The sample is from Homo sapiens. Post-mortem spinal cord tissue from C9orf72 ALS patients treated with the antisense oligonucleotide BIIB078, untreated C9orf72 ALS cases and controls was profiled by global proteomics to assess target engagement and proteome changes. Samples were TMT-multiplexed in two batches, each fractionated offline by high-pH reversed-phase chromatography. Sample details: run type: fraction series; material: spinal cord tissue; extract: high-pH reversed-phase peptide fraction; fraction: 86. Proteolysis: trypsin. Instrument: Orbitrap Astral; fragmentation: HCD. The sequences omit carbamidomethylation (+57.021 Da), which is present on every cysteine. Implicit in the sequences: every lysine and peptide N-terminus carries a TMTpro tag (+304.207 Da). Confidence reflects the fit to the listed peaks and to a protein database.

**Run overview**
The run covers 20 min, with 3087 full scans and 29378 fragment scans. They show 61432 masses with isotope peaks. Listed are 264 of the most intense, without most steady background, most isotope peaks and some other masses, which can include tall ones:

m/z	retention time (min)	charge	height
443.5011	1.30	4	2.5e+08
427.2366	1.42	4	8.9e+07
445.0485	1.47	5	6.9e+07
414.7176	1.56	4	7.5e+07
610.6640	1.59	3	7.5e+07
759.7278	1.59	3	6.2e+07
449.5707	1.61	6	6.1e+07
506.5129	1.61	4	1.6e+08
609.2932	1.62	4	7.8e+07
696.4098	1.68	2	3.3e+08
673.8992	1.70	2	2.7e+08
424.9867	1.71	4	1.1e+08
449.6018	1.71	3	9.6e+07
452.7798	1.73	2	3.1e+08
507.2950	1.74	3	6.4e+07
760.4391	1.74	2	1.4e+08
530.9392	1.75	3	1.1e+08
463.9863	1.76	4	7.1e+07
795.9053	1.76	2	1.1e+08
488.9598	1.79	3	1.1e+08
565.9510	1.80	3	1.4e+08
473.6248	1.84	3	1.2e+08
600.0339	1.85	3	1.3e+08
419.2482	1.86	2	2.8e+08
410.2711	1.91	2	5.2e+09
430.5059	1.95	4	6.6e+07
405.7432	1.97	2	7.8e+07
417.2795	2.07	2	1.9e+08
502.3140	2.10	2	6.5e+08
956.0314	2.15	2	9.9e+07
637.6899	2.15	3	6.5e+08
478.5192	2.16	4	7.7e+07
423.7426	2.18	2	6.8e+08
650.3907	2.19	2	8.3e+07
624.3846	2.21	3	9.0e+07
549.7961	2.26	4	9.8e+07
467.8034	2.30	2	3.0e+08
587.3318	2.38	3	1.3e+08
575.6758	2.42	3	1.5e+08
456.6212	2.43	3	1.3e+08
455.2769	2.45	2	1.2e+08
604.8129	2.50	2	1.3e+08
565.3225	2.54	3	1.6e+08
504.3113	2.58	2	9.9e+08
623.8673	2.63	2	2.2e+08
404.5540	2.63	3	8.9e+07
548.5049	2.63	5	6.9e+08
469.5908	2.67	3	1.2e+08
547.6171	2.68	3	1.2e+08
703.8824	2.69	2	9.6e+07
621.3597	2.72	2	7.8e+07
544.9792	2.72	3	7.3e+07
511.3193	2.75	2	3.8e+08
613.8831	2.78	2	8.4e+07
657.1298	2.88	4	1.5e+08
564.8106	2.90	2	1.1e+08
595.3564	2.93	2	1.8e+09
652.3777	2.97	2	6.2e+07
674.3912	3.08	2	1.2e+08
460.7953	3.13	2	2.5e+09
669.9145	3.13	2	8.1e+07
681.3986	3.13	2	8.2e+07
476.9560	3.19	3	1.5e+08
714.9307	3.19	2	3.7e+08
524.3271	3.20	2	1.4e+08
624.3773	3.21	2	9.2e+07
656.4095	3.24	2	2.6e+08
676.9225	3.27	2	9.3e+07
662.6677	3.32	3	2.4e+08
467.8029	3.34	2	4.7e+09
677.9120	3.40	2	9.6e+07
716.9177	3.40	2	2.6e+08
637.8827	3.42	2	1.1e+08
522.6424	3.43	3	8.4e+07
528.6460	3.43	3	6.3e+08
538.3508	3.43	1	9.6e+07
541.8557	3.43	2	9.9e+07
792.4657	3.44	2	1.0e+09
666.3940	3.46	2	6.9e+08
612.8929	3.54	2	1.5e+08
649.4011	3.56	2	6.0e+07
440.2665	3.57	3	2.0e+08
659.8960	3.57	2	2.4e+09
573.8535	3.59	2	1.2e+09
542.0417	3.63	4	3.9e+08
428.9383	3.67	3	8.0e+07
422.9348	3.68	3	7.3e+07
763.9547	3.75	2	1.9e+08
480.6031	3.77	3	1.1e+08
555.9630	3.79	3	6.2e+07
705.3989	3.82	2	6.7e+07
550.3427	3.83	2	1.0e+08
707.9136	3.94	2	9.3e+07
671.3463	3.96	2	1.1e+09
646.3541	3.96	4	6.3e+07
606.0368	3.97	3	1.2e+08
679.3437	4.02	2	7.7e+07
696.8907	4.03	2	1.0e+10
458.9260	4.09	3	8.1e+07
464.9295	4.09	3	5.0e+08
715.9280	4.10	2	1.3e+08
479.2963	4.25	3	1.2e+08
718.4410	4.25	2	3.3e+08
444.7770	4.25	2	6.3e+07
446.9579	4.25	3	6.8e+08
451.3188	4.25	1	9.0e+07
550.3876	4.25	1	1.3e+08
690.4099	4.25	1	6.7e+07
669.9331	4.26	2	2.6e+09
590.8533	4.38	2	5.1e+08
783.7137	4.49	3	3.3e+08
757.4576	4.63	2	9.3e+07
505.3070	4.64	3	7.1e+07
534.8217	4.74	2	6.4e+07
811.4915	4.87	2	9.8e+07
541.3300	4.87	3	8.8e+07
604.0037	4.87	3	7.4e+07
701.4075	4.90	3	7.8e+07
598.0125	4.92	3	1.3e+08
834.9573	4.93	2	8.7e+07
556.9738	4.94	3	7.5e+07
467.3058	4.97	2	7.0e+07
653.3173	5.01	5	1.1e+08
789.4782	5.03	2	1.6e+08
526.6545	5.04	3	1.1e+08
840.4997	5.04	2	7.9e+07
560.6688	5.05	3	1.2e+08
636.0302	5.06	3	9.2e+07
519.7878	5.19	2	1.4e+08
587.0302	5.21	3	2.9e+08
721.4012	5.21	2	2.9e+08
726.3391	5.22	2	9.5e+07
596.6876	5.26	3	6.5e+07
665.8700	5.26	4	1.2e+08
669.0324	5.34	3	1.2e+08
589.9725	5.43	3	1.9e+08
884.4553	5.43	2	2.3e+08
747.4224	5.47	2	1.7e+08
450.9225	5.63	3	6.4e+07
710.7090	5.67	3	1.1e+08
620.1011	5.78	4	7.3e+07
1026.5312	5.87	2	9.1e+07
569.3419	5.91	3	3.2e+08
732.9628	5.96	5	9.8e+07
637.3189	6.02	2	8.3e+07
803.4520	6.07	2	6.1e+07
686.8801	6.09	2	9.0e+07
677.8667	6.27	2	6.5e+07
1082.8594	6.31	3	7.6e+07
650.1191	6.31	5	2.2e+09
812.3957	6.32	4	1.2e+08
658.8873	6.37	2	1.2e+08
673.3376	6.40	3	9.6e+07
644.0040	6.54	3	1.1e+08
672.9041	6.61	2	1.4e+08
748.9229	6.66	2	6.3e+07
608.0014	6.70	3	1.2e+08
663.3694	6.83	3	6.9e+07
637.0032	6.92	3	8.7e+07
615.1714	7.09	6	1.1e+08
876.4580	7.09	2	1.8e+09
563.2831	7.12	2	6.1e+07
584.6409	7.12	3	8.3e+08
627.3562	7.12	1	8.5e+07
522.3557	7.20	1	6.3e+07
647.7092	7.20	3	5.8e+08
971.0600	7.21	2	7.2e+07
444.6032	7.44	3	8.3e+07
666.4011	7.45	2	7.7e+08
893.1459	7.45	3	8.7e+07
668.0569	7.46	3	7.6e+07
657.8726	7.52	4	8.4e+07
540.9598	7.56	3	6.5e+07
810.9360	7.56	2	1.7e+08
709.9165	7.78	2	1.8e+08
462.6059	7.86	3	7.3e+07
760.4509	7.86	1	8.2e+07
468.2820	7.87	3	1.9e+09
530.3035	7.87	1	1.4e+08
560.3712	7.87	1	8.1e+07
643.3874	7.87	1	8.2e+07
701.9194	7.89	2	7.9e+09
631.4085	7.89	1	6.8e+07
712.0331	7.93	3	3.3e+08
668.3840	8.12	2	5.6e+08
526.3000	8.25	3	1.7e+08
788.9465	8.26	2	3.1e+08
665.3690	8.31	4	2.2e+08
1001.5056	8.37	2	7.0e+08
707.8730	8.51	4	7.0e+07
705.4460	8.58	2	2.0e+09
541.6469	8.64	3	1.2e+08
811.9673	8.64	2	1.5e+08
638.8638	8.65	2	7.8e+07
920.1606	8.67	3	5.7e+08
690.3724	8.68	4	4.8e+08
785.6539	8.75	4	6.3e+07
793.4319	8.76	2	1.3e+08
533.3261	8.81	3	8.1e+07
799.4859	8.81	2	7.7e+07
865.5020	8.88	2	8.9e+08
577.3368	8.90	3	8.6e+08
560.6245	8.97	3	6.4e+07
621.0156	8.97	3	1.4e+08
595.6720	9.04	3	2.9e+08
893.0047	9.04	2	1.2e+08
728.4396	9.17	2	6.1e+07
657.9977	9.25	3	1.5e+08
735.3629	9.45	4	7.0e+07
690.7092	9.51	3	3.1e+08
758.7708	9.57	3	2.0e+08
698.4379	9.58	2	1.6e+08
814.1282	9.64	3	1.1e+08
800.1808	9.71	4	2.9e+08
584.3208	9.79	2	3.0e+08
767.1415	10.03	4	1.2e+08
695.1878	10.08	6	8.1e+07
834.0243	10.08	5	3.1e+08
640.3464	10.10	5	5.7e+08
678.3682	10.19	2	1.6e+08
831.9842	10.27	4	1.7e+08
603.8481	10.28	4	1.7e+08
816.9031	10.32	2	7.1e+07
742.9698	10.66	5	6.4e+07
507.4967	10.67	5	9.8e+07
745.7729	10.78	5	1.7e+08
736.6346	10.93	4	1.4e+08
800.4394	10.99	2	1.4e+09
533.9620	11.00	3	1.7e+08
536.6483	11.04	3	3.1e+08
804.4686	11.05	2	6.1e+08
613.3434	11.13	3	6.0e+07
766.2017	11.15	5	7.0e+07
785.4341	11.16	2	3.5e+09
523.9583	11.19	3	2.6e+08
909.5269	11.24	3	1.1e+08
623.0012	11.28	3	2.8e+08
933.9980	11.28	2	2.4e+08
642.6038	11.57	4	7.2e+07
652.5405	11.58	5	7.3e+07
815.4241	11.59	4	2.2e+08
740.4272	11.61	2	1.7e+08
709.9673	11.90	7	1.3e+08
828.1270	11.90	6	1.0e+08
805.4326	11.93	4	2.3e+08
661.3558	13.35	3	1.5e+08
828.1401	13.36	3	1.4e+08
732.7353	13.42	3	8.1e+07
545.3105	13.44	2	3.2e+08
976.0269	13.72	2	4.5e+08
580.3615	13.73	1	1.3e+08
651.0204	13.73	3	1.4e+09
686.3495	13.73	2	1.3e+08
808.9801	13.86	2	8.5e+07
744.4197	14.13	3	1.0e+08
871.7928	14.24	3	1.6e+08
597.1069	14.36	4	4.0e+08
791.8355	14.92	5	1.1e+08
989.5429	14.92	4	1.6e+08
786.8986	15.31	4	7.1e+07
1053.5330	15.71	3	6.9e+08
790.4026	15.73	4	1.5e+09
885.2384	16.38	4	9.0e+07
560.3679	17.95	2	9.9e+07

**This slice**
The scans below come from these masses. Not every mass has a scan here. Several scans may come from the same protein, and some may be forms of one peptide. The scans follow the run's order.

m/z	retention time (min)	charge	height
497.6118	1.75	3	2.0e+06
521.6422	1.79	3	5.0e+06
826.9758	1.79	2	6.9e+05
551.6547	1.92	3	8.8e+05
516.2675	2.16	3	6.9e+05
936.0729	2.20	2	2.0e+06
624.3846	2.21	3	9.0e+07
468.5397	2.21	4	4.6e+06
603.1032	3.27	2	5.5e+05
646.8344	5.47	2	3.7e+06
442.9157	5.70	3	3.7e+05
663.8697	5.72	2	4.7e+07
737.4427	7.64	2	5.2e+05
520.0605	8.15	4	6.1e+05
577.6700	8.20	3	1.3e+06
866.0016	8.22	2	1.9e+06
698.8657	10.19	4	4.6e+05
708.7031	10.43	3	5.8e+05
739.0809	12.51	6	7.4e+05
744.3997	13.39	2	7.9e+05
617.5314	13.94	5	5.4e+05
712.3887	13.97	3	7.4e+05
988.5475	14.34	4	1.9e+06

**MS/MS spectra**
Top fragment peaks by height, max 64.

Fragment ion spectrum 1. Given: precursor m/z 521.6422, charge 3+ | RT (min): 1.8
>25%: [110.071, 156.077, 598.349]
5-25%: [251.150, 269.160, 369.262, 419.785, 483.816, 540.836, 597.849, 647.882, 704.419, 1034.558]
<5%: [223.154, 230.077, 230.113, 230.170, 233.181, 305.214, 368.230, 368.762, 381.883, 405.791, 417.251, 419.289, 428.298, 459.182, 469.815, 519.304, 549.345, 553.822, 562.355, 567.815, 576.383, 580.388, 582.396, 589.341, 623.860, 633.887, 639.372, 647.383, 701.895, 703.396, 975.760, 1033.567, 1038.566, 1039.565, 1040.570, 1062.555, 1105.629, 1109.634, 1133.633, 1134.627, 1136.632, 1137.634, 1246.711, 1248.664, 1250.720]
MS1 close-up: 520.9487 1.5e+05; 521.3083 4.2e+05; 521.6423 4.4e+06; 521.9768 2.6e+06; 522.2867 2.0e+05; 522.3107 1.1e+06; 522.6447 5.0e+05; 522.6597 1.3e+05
Ions assigned:
ion	m/z
imm(H)	110.071
y1	156.077
ND internal	230.077
TQ internal	230.113
y2-H2O	251.150
y2	269.160
tag ion	305.214
y3	368.230
b1++	369.262
b2++	419.785
TQND internal	459.182
b3++	483.816
b4++	540.836
b5-H2O++	589.341
b5++	598.349
b6-NH3++	639.372
b6++	647.882
b7++	704.419
Putative peptide: KTQNDVLH (confidence 99%)

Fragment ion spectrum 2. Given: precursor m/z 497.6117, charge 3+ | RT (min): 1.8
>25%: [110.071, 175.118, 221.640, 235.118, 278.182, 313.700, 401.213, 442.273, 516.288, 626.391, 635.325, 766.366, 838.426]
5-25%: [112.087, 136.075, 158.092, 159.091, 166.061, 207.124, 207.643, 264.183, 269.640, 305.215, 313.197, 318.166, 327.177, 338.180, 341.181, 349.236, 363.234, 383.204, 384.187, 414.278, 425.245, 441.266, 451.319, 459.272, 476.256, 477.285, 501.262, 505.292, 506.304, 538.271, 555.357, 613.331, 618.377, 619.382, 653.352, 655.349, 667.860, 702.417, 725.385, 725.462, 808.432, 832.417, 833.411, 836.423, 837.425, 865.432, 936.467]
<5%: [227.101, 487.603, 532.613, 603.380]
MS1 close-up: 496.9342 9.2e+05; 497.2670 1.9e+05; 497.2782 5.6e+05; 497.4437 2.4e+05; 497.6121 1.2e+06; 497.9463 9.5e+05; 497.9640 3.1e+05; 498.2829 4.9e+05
Ions assigned:
ion	m/z
imm(H)	110.071
imm(R-NH3)	112.087
y1-NH3	158.092
y1	175.118
PH-CO internal	207.124
b1++	221.640
PE internal	227.101
PH internal	235.118
y4++	269.640
b2++	278.182
tag ion	305.215
b3++	313.700
y5++	318.166
b4++	363.234
y3-H2O	383.204
y3-NH3	384.187
y3	401.213
a1	414.278
b1	442.273
b6++	477.285
y4	538.271
b2	555.357
b3	626.391
y5	635.325
b4	725.462
y6	766.366
y7	865.432
y8	936.467
Putative peptide: HLAVMPHPER (confidence 99%)

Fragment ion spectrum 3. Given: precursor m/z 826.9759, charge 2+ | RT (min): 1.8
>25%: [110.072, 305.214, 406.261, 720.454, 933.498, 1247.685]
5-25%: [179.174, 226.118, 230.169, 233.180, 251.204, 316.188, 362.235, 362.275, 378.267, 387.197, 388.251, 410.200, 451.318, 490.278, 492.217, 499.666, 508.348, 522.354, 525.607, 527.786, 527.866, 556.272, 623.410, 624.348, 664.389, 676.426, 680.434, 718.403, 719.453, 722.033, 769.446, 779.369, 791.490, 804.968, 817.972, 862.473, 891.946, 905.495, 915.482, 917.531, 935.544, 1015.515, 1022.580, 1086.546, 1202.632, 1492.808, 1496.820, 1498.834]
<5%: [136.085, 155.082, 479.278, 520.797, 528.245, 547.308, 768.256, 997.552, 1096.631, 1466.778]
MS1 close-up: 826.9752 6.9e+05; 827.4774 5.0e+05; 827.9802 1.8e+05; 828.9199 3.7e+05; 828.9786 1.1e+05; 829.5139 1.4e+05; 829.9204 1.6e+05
Ions assigned:
ion	m/z
PQ internal	226.118
tag ion	305.214
a1	378.267
b1	406.261
y1	451.318
y2	522.354
y3	623.410
y10++	624.348
b4	718.403
y4	720.454
y5	791.490
precursor-H2O++	817.972
a7	905.495
b7-H2O	915.482
y7-H2O	917.531
b7	933.498
y7	935.544
y8	1022.580
b10	1202.632
y10	1247.685
Putative peptide: TPQSGSAPTAK (confidence 99%)

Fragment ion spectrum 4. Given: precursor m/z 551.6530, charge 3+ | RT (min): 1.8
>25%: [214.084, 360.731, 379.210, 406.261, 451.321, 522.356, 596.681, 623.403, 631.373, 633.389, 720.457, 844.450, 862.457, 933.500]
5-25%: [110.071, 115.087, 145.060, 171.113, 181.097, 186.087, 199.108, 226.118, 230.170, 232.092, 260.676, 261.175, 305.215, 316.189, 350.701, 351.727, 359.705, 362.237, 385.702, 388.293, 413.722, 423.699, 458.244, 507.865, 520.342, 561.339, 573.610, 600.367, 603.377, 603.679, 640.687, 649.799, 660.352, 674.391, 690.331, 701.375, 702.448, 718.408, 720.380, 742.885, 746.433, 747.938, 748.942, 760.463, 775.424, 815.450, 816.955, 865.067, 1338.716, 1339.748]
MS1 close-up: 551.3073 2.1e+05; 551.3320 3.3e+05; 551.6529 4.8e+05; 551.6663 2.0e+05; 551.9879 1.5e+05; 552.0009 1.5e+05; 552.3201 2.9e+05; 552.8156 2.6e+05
Same neutral mass as scan 3, in a different charge state and at about the same time. Shared peaks include scan 3's b1, b4, b7, y1, y2, y3 and y4.
Ions assigned:
ion	m/z
SG internal	145.060
PT-CO internal	171.113
PT-H2O internal	181.097
PT internal	199.108
SGS-H2O internal	214.084
PQ internal	226.118
SGS internal	232.092
tag ion	305.215
y4-H2O++	351.727
y4++	360.731
b1	406.261
y1	451.321
y2	522.356
a3	603.377
y3	623.403
b3	631.373
b4-NH3	701.375
y4-H2O	702.448
b4	718.408
y4	720.457
b5	775.424
b6-H2O	844.450
b6	862.457
b7	933.500
Putative peptide: TPQSGSAPTAK (confidence 99%)

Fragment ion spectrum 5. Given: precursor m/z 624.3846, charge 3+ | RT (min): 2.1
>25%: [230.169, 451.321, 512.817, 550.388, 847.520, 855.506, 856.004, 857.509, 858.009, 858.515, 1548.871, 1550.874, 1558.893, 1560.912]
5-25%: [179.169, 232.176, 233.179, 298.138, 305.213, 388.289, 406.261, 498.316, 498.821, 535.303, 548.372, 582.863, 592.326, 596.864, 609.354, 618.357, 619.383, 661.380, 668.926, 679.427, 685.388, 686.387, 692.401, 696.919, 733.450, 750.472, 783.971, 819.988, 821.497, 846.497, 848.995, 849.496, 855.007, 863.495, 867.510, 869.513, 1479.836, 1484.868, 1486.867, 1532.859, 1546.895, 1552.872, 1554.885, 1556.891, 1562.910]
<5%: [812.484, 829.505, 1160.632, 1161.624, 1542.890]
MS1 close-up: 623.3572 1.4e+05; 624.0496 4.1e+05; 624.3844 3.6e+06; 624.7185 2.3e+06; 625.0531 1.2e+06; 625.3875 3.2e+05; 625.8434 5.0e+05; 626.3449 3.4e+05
Ions assigned:
ion	m/z
PAE internal	298.138
tag ion	305.213
b1	406.261
y1	451.321
b4++	512.817
b2	535.303
y2	550.388
b3	592.326
b6++	596.864
b7++	661.380
y7++	668.926
y3	679.427
y8++	733.450
y4	750.472
y5-H2O	829.505
y5	847.520
Putative peptide: TEGKPAEVK (confidence 99%)

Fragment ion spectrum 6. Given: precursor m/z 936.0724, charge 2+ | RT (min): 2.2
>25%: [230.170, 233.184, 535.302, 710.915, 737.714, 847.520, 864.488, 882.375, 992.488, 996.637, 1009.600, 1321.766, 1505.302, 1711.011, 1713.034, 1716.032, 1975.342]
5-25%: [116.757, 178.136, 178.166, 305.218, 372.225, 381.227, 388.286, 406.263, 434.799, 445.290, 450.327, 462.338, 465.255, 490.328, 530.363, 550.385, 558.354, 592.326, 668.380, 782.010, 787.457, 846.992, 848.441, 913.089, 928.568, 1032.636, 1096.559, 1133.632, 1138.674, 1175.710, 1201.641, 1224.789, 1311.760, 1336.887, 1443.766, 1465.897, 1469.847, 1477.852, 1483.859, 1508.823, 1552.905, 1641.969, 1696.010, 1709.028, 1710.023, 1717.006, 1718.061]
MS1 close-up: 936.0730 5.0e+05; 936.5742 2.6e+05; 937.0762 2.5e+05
Same neutral mass as scan 5, in a different charge state and at about the same time. The peaks in common include that scan's b1, b2, b3, y2 and y5.
Ions assigned:
ion	m/z
b1	406.263
b2	535.302
y2	550.385
b3	592.326
b8++	710.915
y5	847.520
b6-NH3	1175.710
b7	1321.766
y8	1465.897
Putative peptide: TEGKPAEVK (confidence 98%)

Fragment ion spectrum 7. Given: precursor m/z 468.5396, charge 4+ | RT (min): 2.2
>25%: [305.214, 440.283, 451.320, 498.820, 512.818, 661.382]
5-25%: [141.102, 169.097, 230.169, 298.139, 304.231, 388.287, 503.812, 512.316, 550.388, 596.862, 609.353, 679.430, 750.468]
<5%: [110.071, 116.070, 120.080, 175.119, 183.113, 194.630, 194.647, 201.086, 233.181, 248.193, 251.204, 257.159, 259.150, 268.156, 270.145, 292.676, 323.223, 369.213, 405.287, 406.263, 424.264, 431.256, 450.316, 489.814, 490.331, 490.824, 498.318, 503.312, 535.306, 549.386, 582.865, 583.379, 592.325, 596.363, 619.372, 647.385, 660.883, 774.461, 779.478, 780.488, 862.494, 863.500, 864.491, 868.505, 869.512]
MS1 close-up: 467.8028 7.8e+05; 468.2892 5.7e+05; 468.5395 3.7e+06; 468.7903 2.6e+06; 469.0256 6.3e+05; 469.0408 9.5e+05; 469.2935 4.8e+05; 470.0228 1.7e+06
The same neutral mass as scan 6, at another charge and at about the same time. Shared peaks include that scan's b1, b2, b3 and y2.
Ions assigned:
ion	m/z
PA-CO internal	141.102
PA internal	169.097
AE internal	201.086
PAE internal	298.139
tag ion	305.214
b1	406.263
y5++	424.264
y1	451.320
GK internal	490.331
b4-H2O++	503.812
b4++	512.818
b2	535.306
y2	550.388
b3	592.325
b6++	596.862
EGK internal	619.372
b7++	661.382
y3	679.430
y4	750.468
Putative peptide: TEGKPAEVK (confidence 99%)

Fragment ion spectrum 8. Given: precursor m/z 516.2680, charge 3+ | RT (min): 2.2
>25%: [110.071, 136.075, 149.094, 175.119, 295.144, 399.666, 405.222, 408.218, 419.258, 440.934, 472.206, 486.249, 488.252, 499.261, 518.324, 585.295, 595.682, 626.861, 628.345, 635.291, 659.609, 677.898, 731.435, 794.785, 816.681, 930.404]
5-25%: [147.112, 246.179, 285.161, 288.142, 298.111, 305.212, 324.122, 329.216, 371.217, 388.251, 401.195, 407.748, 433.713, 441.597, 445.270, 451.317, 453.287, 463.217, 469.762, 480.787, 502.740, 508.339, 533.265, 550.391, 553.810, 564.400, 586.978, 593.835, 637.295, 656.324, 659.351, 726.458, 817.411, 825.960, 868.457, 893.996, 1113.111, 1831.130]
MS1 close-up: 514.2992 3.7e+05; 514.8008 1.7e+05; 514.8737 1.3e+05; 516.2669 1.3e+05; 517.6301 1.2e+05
Ions assigned:
ion	m/z
imm(H)	110.071
y1	175.119
tag ion	305.212
b1	419.258
y3	472.206
b2	518.324
y4	585.295
y5	656.324
b4	731.435
y7	930.404
Putative peptide: NVVNCALCHR (confidence 99%)

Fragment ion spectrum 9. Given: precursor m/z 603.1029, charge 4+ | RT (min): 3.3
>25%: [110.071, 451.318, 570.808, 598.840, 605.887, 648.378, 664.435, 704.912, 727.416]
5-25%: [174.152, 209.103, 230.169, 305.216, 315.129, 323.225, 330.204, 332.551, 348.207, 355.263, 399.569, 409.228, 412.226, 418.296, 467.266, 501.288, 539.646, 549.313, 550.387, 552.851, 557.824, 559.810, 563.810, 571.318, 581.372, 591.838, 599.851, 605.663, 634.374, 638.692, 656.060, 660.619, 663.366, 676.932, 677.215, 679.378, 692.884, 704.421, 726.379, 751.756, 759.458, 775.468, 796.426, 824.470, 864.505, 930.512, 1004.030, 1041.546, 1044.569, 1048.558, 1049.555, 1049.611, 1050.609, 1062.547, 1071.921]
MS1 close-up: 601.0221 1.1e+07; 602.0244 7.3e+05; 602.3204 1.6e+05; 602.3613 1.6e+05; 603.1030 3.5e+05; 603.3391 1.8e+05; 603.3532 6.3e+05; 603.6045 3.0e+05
Ions assigned:
ion	m/z
imm(H)	110.071
tag ion	305.216
AEN internal	315.129
y1	451.318
y6++	501.288
b9+++	539.646
y7-NH3++	549.313
y2	550.387
y7++	557.824
b5++	598.840
b6++	648.378
y3	664.435
b7++	704.912
y4-H2O	775.468
y5	864.505
b11++	930.512
Putative peptide: KTQN(+0.98)DVLHAENVK (confidence 80%); KTQ(+0.98)NDVLHAENVK (confidence 15%)

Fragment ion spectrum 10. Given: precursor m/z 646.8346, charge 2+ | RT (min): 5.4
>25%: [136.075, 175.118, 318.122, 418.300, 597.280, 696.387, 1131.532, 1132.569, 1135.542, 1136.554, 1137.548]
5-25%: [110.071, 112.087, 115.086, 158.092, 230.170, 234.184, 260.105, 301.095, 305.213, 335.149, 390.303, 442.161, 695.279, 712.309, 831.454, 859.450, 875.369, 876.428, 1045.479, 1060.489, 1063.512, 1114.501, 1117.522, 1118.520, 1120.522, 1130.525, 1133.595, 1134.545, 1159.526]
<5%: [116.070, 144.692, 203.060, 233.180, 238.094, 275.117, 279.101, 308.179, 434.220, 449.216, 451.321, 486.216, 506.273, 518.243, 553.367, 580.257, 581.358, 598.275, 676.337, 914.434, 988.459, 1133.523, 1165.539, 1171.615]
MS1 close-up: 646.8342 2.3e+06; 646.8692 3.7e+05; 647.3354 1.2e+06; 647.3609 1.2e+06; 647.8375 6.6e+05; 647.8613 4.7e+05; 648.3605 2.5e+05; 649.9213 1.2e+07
Ions assigned:
ion	m/z
imm(R-NH3)	112.087
imm(Y)	136.075
y1-NH3	158.092
y1	175.118
VC internal	260.105
tag ion	305.213
y2-NH3	318.122
y2	335.149
a1	390.303
b1	418.300
y3	434.220
YDY internal	442.161
a2	553.367
y4-NH3	580.257
b2	581.358
y4	597.280
y5-NH3	695.279
b3	696.387
y5	712.309
a4	831.454
b4	859.450
y6	875.369
Putative peptide: LYDYVCR (confidence 99%)

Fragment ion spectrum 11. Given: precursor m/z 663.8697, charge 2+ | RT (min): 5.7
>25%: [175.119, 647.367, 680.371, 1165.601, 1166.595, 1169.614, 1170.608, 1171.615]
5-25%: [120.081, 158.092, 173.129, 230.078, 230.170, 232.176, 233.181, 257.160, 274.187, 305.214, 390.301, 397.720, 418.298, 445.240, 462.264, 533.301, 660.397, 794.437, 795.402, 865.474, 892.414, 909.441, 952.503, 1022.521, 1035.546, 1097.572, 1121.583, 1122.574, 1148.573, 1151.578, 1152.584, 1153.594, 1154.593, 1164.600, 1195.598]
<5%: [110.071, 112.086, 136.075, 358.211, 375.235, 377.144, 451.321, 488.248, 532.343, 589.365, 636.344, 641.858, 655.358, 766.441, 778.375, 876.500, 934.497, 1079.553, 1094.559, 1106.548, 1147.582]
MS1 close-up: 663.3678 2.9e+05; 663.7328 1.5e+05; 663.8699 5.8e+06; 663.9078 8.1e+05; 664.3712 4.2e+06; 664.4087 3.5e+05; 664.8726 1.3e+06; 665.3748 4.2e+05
Ions assigned:
ion	m/z
imm(R-NH3)	112.086
imm(F)	120.081
y1-NH3	158.092
y1	175.119
ND internal	230.078
y2-NH3	257.160
y2	274.187
tag ion	305.214
y3-NH3	358.211
y3	375.235
NDF internal	377.144
a1	390.301
b1	418.298
y4-NH3	445.240
y4	462.264
b2	532.343
y5	533.301
b3	647.367
precursor-NH3++	655.358
y6	680.371
a4	766.441
y7-NH3	778.375
b4	794.437
y7	795.402
b5	865.474
y8-NH3	892.414
y8	909.441
b6-H2O	934.497
b6	952.503
b7-H2O	1035.546
Putative peptide: LNDFASTVR (confidence 99%)

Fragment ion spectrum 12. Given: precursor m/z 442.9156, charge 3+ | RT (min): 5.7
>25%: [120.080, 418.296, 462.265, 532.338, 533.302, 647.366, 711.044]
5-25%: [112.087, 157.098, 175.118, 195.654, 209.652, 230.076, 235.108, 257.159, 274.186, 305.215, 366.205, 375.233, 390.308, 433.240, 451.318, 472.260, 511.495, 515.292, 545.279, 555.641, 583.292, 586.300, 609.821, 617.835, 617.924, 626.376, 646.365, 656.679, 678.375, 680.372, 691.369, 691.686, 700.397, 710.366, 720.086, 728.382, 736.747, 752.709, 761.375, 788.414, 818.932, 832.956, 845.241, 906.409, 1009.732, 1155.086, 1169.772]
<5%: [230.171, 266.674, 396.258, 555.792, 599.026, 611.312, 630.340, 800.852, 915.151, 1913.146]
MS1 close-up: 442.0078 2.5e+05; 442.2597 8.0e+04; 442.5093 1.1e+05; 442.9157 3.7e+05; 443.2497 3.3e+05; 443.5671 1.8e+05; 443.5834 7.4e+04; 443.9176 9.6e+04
The same neutral mass as scan 11, at another charge and at about the same time. Recurring here: scan 11's b2, b3, y1, y2, y3, y4, y5 and y6.
Ions assigned:
ion	m/z
imm(R-NH3)	112.087
imm(F)	120.080
y1	175.118
ND internal	230.076
y2-NH3	257.159
y2	274.186
tag ion	305.215
y3	375.233
b1	418.296
y4	462.265
y5-H2O	515.292
b2	532.338
y5	533.302
b3-NH3	630.340
b3	647.366
y6	680.372
Putative peptide: LNDFASTVR (confidence 99%)

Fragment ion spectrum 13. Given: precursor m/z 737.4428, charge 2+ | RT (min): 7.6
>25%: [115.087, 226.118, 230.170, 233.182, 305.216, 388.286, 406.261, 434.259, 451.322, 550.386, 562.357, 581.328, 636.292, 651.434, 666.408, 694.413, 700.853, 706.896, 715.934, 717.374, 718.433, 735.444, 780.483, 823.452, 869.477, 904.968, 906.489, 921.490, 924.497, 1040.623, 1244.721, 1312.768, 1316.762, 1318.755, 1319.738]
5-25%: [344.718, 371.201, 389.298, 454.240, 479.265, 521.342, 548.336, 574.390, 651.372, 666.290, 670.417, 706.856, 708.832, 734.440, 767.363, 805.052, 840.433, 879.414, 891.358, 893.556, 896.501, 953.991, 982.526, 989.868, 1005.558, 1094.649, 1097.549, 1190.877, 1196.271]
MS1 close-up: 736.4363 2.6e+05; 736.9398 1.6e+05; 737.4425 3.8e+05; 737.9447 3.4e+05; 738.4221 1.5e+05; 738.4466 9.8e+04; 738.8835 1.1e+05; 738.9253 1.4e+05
Ions assigned:
ion	m/z
tag ion	305.216
a1	406.261
b1	434.259
y1	451.322
y2	550.386
b2	581.328
y3	651.434
a3	666.408
b3	694.413
y4	780.483
b4	823.452
y5	893.556
a5	896.501
b5-H2O	906.489
b5	924.497
b6-H2O	1005.558
y6	1040.623
Putative peptide: EFLETVK (confidence 99%)

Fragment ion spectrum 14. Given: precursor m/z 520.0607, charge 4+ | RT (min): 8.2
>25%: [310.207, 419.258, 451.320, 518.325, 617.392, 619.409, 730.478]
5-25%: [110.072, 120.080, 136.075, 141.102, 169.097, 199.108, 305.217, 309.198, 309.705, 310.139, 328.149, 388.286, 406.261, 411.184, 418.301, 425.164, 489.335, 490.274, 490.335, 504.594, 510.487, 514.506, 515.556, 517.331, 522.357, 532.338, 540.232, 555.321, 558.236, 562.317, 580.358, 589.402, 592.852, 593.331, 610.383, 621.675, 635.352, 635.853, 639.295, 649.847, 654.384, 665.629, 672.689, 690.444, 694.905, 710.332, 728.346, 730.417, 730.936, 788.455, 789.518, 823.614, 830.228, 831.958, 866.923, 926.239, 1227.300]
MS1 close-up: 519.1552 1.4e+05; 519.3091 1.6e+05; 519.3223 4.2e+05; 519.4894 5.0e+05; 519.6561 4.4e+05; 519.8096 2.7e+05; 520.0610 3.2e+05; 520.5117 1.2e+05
Ions assigned:
ion	m/z
AP-CO internal	141.102
AP internal	169.097
PT internal	199.108
PTE-H2O internal	310.139
y3++	310.207
PTE internal	328.149
b1	419.258
y1	451.320
a2	490.335
precursor-NH3++++	515.556
b2	518.325
y2	522.357
PTETE internal	558.236
a3	589.402
b3	617.392
y3	619.409
y4	690.444
y11++	730.417
b4	730.478
y5	789.518
Putative peptide: NVVLPTETEVAPAK at M+1 (confidence 99%)

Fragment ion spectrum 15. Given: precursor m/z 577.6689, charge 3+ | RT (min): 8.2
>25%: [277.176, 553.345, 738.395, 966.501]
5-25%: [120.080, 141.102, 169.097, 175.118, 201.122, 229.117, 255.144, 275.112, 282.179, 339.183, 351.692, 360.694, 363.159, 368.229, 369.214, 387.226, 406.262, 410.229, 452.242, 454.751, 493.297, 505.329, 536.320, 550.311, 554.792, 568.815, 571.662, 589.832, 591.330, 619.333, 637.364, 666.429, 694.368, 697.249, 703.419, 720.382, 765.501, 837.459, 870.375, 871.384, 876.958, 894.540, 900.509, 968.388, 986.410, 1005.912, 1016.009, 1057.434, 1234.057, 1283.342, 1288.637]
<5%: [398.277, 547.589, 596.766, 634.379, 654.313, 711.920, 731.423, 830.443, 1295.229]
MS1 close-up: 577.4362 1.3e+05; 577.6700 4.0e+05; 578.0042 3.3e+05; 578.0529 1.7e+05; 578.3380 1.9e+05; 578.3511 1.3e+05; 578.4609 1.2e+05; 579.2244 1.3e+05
Ions assigned:
ion	m/z
PA-CO internal	141.102
PA internal	169.097
y1	175.118
TV internal	201.122
VE internal	229.117
y2-NH3	255.144
y5++	277.176
IPA internal	282.179
y3-NH3	368.229
b1	406.262
b2	493.297
y5-NH3	536.320
b3	550.311
y5	553.345
precursor-H2O+++	571.662
b4-H2O	619.333
y6	666.429
b5-H2O	720.382
b5	738.395
y7	765.501
b6	837.459
y8	894.540
b7	966.501
Putative peptide: TSGSTVEVIPALPR (confidence 99%)

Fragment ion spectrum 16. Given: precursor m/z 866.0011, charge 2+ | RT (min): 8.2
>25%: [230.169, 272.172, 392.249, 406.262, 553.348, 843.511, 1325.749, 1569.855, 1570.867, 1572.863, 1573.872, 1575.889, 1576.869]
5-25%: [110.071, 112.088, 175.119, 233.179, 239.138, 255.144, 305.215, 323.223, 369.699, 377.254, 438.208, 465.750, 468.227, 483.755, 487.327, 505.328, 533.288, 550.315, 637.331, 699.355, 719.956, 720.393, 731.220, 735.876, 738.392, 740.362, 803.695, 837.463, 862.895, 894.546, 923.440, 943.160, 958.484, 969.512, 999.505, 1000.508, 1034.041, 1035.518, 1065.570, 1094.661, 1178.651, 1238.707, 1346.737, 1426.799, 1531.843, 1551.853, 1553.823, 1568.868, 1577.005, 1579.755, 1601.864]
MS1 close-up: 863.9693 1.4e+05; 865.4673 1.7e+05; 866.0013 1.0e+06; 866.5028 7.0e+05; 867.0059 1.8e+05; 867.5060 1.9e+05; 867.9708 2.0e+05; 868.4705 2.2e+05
Same neutral mass as scan 15, at another charge and at about the same time. The peaks in common include scan 15's b1, b3, b5, b6, y1, y5 and y8.
Ions assigned:
ion	m/z
imm(R-NH3)	112.088
y1	175.119
y2-NH3	255.144
y2	272.172
tag ion	305.215
b1	406.262
b3	550.315
y5	553.348
b5-H2O	720.393
b5	738.392
b6	837.463
y8	894.546
b8	1065.570
y10	1094.661
b9	1178.651
y12	1238.707
y13	1325.749
b11	1346.737
Putative peptide: TSGSTVEVIPALPR (confidence 99%)

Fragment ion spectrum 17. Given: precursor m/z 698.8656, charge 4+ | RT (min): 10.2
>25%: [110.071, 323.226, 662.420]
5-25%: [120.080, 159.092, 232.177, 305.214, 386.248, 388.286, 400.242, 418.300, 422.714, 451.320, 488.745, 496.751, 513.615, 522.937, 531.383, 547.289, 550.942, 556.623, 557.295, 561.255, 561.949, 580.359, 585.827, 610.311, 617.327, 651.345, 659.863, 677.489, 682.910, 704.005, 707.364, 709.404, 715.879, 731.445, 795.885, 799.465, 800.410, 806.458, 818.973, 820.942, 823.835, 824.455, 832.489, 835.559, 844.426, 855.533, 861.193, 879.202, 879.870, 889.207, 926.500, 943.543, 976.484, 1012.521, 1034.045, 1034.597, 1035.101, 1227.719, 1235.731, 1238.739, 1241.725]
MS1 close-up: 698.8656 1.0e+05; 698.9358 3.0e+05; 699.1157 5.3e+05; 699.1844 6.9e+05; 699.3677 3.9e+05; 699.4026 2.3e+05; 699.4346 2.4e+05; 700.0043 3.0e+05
Ions assigned:
ion	m/z
imm(H)	110.071
tag ion	305.214
b4++	400.242
b1	418.300
y1	451.320
b10+++	522.937
b2	531.383
b11+++	556.623
y2	580.359
b7++	585.827
b8++	651.345
b3	662.420
y3	709.404
b14-NH3++	976.484
y6	1012.521
Putative peptide: LLMHLEEMQHTISTDEEK (confidence 99%)

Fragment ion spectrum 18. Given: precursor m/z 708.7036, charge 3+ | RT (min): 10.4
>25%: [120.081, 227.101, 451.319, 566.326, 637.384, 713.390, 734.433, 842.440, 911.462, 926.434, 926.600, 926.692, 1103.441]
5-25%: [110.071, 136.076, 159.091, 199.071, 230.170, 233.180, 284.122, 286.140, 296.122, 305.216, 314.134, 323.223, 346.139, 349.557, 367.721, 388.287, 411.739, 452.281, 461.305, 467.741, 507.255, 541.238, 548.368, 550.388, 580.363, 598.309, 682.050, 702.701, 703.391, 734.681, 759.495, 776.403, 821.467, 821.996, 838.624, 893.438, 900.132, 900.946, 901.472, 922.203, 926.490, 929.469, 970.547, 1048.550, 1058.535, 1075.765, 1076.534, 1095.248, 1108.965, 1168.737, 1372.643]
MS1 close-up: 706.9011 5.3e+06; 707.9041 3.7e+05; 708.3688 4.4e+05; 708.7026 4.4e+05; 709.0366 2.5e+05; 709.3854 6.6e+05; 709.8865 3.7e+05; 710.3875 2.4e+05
Ions assigned:
ion	m/z
imm(F)	120.081
PE internal	227.101
PGE internal	284.122
PES-H2O internal	296.122
tag ion	305.216
PES internal	314.134
y4++	367.721
y1	451.319
b1	452.281
b2	566.326
y2	580.363
y3	637.384
precursor-NH3+++	702.701
b3	713.390
y4	734.433
y5	821.467
b4	842.440
a5	901.472
b5-H2O	911.462
b5	929.469
b6-H2O	1058.535
b6	1076.534
b9-NH3	1372.643
Putative peptide: FNFESFPESPGEK at M+1 (confidence 99%)

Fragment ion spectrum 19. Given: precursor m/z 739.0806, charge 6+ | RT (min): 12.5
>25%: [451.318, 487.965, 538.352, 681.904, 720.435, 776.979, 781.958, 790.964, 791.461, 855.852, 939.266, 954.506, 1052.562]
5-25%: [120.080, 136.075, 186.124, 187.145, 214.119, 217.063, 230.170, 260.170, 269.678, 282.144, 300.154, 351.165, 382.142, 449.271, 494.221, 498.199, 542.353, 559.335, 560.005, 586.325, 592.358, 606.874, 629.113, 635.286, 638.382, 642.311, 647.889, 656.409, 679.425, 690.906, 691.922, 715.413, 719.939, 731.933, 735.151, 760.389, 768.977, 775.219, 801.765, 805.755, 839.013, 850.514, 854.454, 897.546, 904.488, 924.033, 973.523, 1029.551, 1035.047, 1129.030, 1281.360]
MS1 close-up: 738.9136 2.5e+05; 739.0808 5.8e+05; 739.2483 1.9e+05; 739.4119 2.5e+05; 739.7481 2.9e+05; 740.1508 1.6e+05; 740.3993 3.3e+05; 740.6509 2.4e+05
Ions assigned:
ion	m/z
y2++	269.678
VAE-H2O internal	282.144
VAE internal	300.154
y1	451.318
y2	538.352
b8-H2O++	638.382
b9-H2O++	681.904
b9++	690.906
b11-H2O++	781.958
b11++	790.964
b11++ isotope	791.461
y12++	854.454
y14++	954.506
Putative peptide: KVQGAGGSSVTLVAEVNVSQTVDADRLDLEELSK at M+2 (confidence 60%)

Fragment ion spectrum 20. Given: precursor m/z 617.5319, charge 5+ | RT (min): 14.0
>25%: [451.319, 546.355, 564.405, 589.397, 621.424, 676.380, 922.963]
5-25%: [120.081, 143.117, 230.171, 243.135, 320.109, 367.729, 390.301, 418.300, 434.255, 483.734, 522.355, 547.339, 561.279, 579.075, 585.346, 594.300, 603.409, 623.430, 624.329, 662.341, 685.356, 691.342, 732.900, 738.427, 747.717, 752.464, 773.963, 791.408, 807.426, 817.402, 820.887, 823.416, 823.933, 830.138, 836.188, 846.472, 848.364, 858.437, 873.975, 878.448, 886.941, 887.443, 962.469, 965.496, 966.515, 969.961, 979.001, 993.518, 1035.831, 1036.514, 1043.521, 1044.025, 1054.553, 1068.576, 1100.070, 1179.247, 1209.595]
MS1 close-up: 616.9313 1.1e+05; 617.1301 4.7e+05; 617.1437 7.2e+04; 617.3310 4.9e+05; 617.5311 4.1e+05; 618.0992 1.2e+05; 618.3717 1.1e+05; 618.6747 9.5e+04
Ions assigned:
ion	m/z
MMG internal	320.109
b1	434.255
y1	451.319
b2	547.339
y2	564.405
y3	621.424
b3	676.380
y4	752.464
b4	807.426
b13++	886.941
b13++ isotope	887.443
b6	965.496
b15++	979.001
b16++	1043.521
b16++ isotope	1044.025
b17++	1100.070
Putative peptide: EIEMASEERPPAQALEIMMGLK at M+2 (confidence 99%)

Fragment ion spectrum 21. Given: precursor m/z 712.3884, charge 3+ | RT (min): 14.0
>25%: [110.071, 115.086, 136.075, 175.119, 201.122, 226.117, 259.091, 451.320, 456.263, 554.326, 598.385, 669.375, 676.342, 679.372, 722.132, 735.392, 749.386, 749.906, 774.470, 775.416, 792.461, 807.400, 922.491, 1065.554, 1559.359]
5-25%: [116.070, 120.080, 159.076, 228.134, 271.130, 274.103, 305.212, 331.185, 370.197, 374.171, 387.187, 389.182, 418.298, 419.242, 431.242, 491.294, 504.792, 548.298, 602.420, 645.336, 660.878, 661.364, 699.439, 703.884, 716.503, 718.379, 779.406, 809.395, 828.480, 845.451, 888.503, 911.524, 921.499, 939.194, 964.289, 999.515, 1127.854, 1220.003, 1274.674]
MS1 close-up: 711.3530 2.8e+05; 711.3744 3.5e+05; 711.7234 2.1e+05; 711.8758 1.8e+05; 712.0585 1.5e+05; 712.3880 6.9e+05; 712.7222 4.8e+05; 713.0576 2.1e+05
Ions assigned:
ion	m/z
imm(F)	120.080
SAD internal	274.103
tag ion	305.212
LSAD internal	387.187
y1	451.320
b1	491.294
y2	598.385
b3-H2O	661.364
b3	679.372
y3	699.439
b4	792.461
y4	828.480
b7	1065.554
Putative peptide: WSTLSADIEETFK (confidence 99%)

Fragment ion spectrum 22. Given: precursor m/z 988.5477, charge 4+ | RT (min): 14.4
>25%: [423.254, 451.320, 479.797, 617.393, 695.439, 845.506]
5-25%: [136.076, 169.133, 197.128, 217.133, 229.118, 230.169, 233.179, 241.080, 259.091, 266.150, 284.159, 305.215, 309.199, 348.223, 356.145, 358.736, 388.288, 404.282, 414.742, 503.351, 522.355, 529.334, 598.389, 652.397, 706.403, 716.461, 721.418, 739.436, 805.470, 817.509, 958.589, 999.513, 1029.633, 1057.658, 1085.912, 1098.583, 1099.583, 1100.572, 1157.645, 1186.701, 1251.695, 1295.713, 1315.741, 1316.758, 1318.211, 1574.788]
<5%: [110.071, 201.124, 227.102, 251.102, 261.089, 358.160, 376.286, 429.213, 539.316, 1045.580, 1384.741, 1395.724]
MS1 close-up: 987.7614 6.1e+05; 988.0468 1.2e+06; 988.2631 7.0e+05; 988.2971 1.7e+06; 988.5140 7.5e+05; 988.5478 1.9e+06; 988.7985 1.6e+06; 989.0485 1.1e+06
Ions assigned:
ion	m/z
imm(Y)	136.076
PV-CO internal	169.133
PV internal	197.128
VE-CO internal	201.124
EP internal	227.102
VE internal	229.118
EE-H2O internal	241.080
SY internal	251.102
EE internal	259.091
PVS-H2O internal	266.150
PVS internal	284.159
tag ion	305.215
y3++	348.223
EEP internal	356.145
VEE internal	358.160
a1	376.286
b1	404.282
y1	451.320
b2	503.351
y2	598.389
b3	617.393
y3	695.439
SGEK internal	706.403
b4	716.461
a5	817.509
b5	845.506
b6	958.589
b7	1057.658
y7	1157.645
b8	1186.701
b9	1315.741
Putative peptide: VVNVEIVEEPVSYVSGEKPEEFSVPFK at M+2 (confidence 99%)

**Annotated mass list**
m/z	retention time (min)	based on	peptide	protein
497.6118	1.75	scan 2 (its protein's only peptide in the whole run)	HLAVMPHPER	PFAS (rests on one peptide)
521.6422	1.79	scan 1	KTQNDVLH	RDX
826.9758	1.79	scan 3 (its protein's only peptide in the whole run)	TPQSGSAPTAK	CC2D1A (rests on one peptide)
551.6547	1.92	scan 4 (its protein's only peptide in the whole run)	TPQSGSAPTAK	CC2D1A (rests on one peptide)
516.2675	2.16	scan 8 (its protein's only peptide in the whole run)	NVVNCALCHR	HECA (rests on one peptide)
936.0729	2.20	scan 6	TEGKPAEVK	MAP4
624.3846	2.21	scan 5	TEGKPAEVK	MAP4
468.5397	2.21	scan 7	TEGKPAEVK	MAP4
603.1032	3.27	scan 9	KTQN(+0.98)DVLHAENVK (site uncertain)	RDX
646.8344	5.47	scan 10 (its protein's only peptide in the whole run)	LYDYVCR	SYNM (rests on one peptide)
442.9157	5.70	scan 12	LNDFASTVR	COX5A
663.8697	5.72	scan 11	LNDFASTVR	COX5A
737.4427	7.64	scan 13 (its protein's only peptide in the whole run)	EFLETVK	MACROH2A2 (rests on one peptide)
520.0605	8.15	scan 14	NVVLPTETEVAPAK at M+1	MAP4
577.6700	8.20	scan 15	TSGSTVEVIPALPR	TRAPPC9
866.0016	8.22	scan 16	TSGSTVEVIPALPR	TRAPPC9
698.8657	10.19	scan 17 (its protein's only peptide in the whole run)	LLMHLEEMQHTISTDEEK	ARHGEF1 (rests on one peptide)
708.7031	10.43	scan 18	FNFESFPESPGEK at M+1	TRAPPC9
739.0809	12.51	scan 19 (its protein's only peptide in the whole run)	KVQGAGGSSVTLVAEVNVSQTVDADRLDLEELSK at M+2 (uncertain)	SYNM, if the peptide is right (rests on one peptide)
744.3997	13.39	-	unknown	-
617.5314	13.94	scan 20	EIEMASEERPPAQALEIMMGLK at M+2	MAP4
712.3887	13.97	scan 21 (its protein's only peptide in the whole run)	WSTLSADIEETFK	COG7 (rests on one peptide)
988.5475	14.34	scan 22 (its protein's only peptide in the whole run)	VVNVEIVEEPVSYVSGEKPEEFSVPFK at M+2	SYNM (rests on one peptide)

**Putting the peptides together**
- Scans 1 and 9: 2 peptides of Radixin (RDX, P35241). These scans cover residues 544-556 of its 583 residues.
- Scans 5, 6, 7, 14 and 20: 3 peptides of Microtubule-associated protein 4 (MAP4, P27816). These scans cover residues 225-246, 333-346 and 839-847 of its 1152 residues.
- Scans 10 and 22: 2 peptides of Synemin (SYNM, O15061). These scans cover residues 22-28 and 743-769 of its 1565 residues. Scan 19 may belong here too.
- Scans 15, 16 and 18: 2 peptides of Trafficking protein particle complex subunit 9 (TRAPPC9, Q96Q05). These scans cover residues 683-696 and 945-957 of its 1148 residues.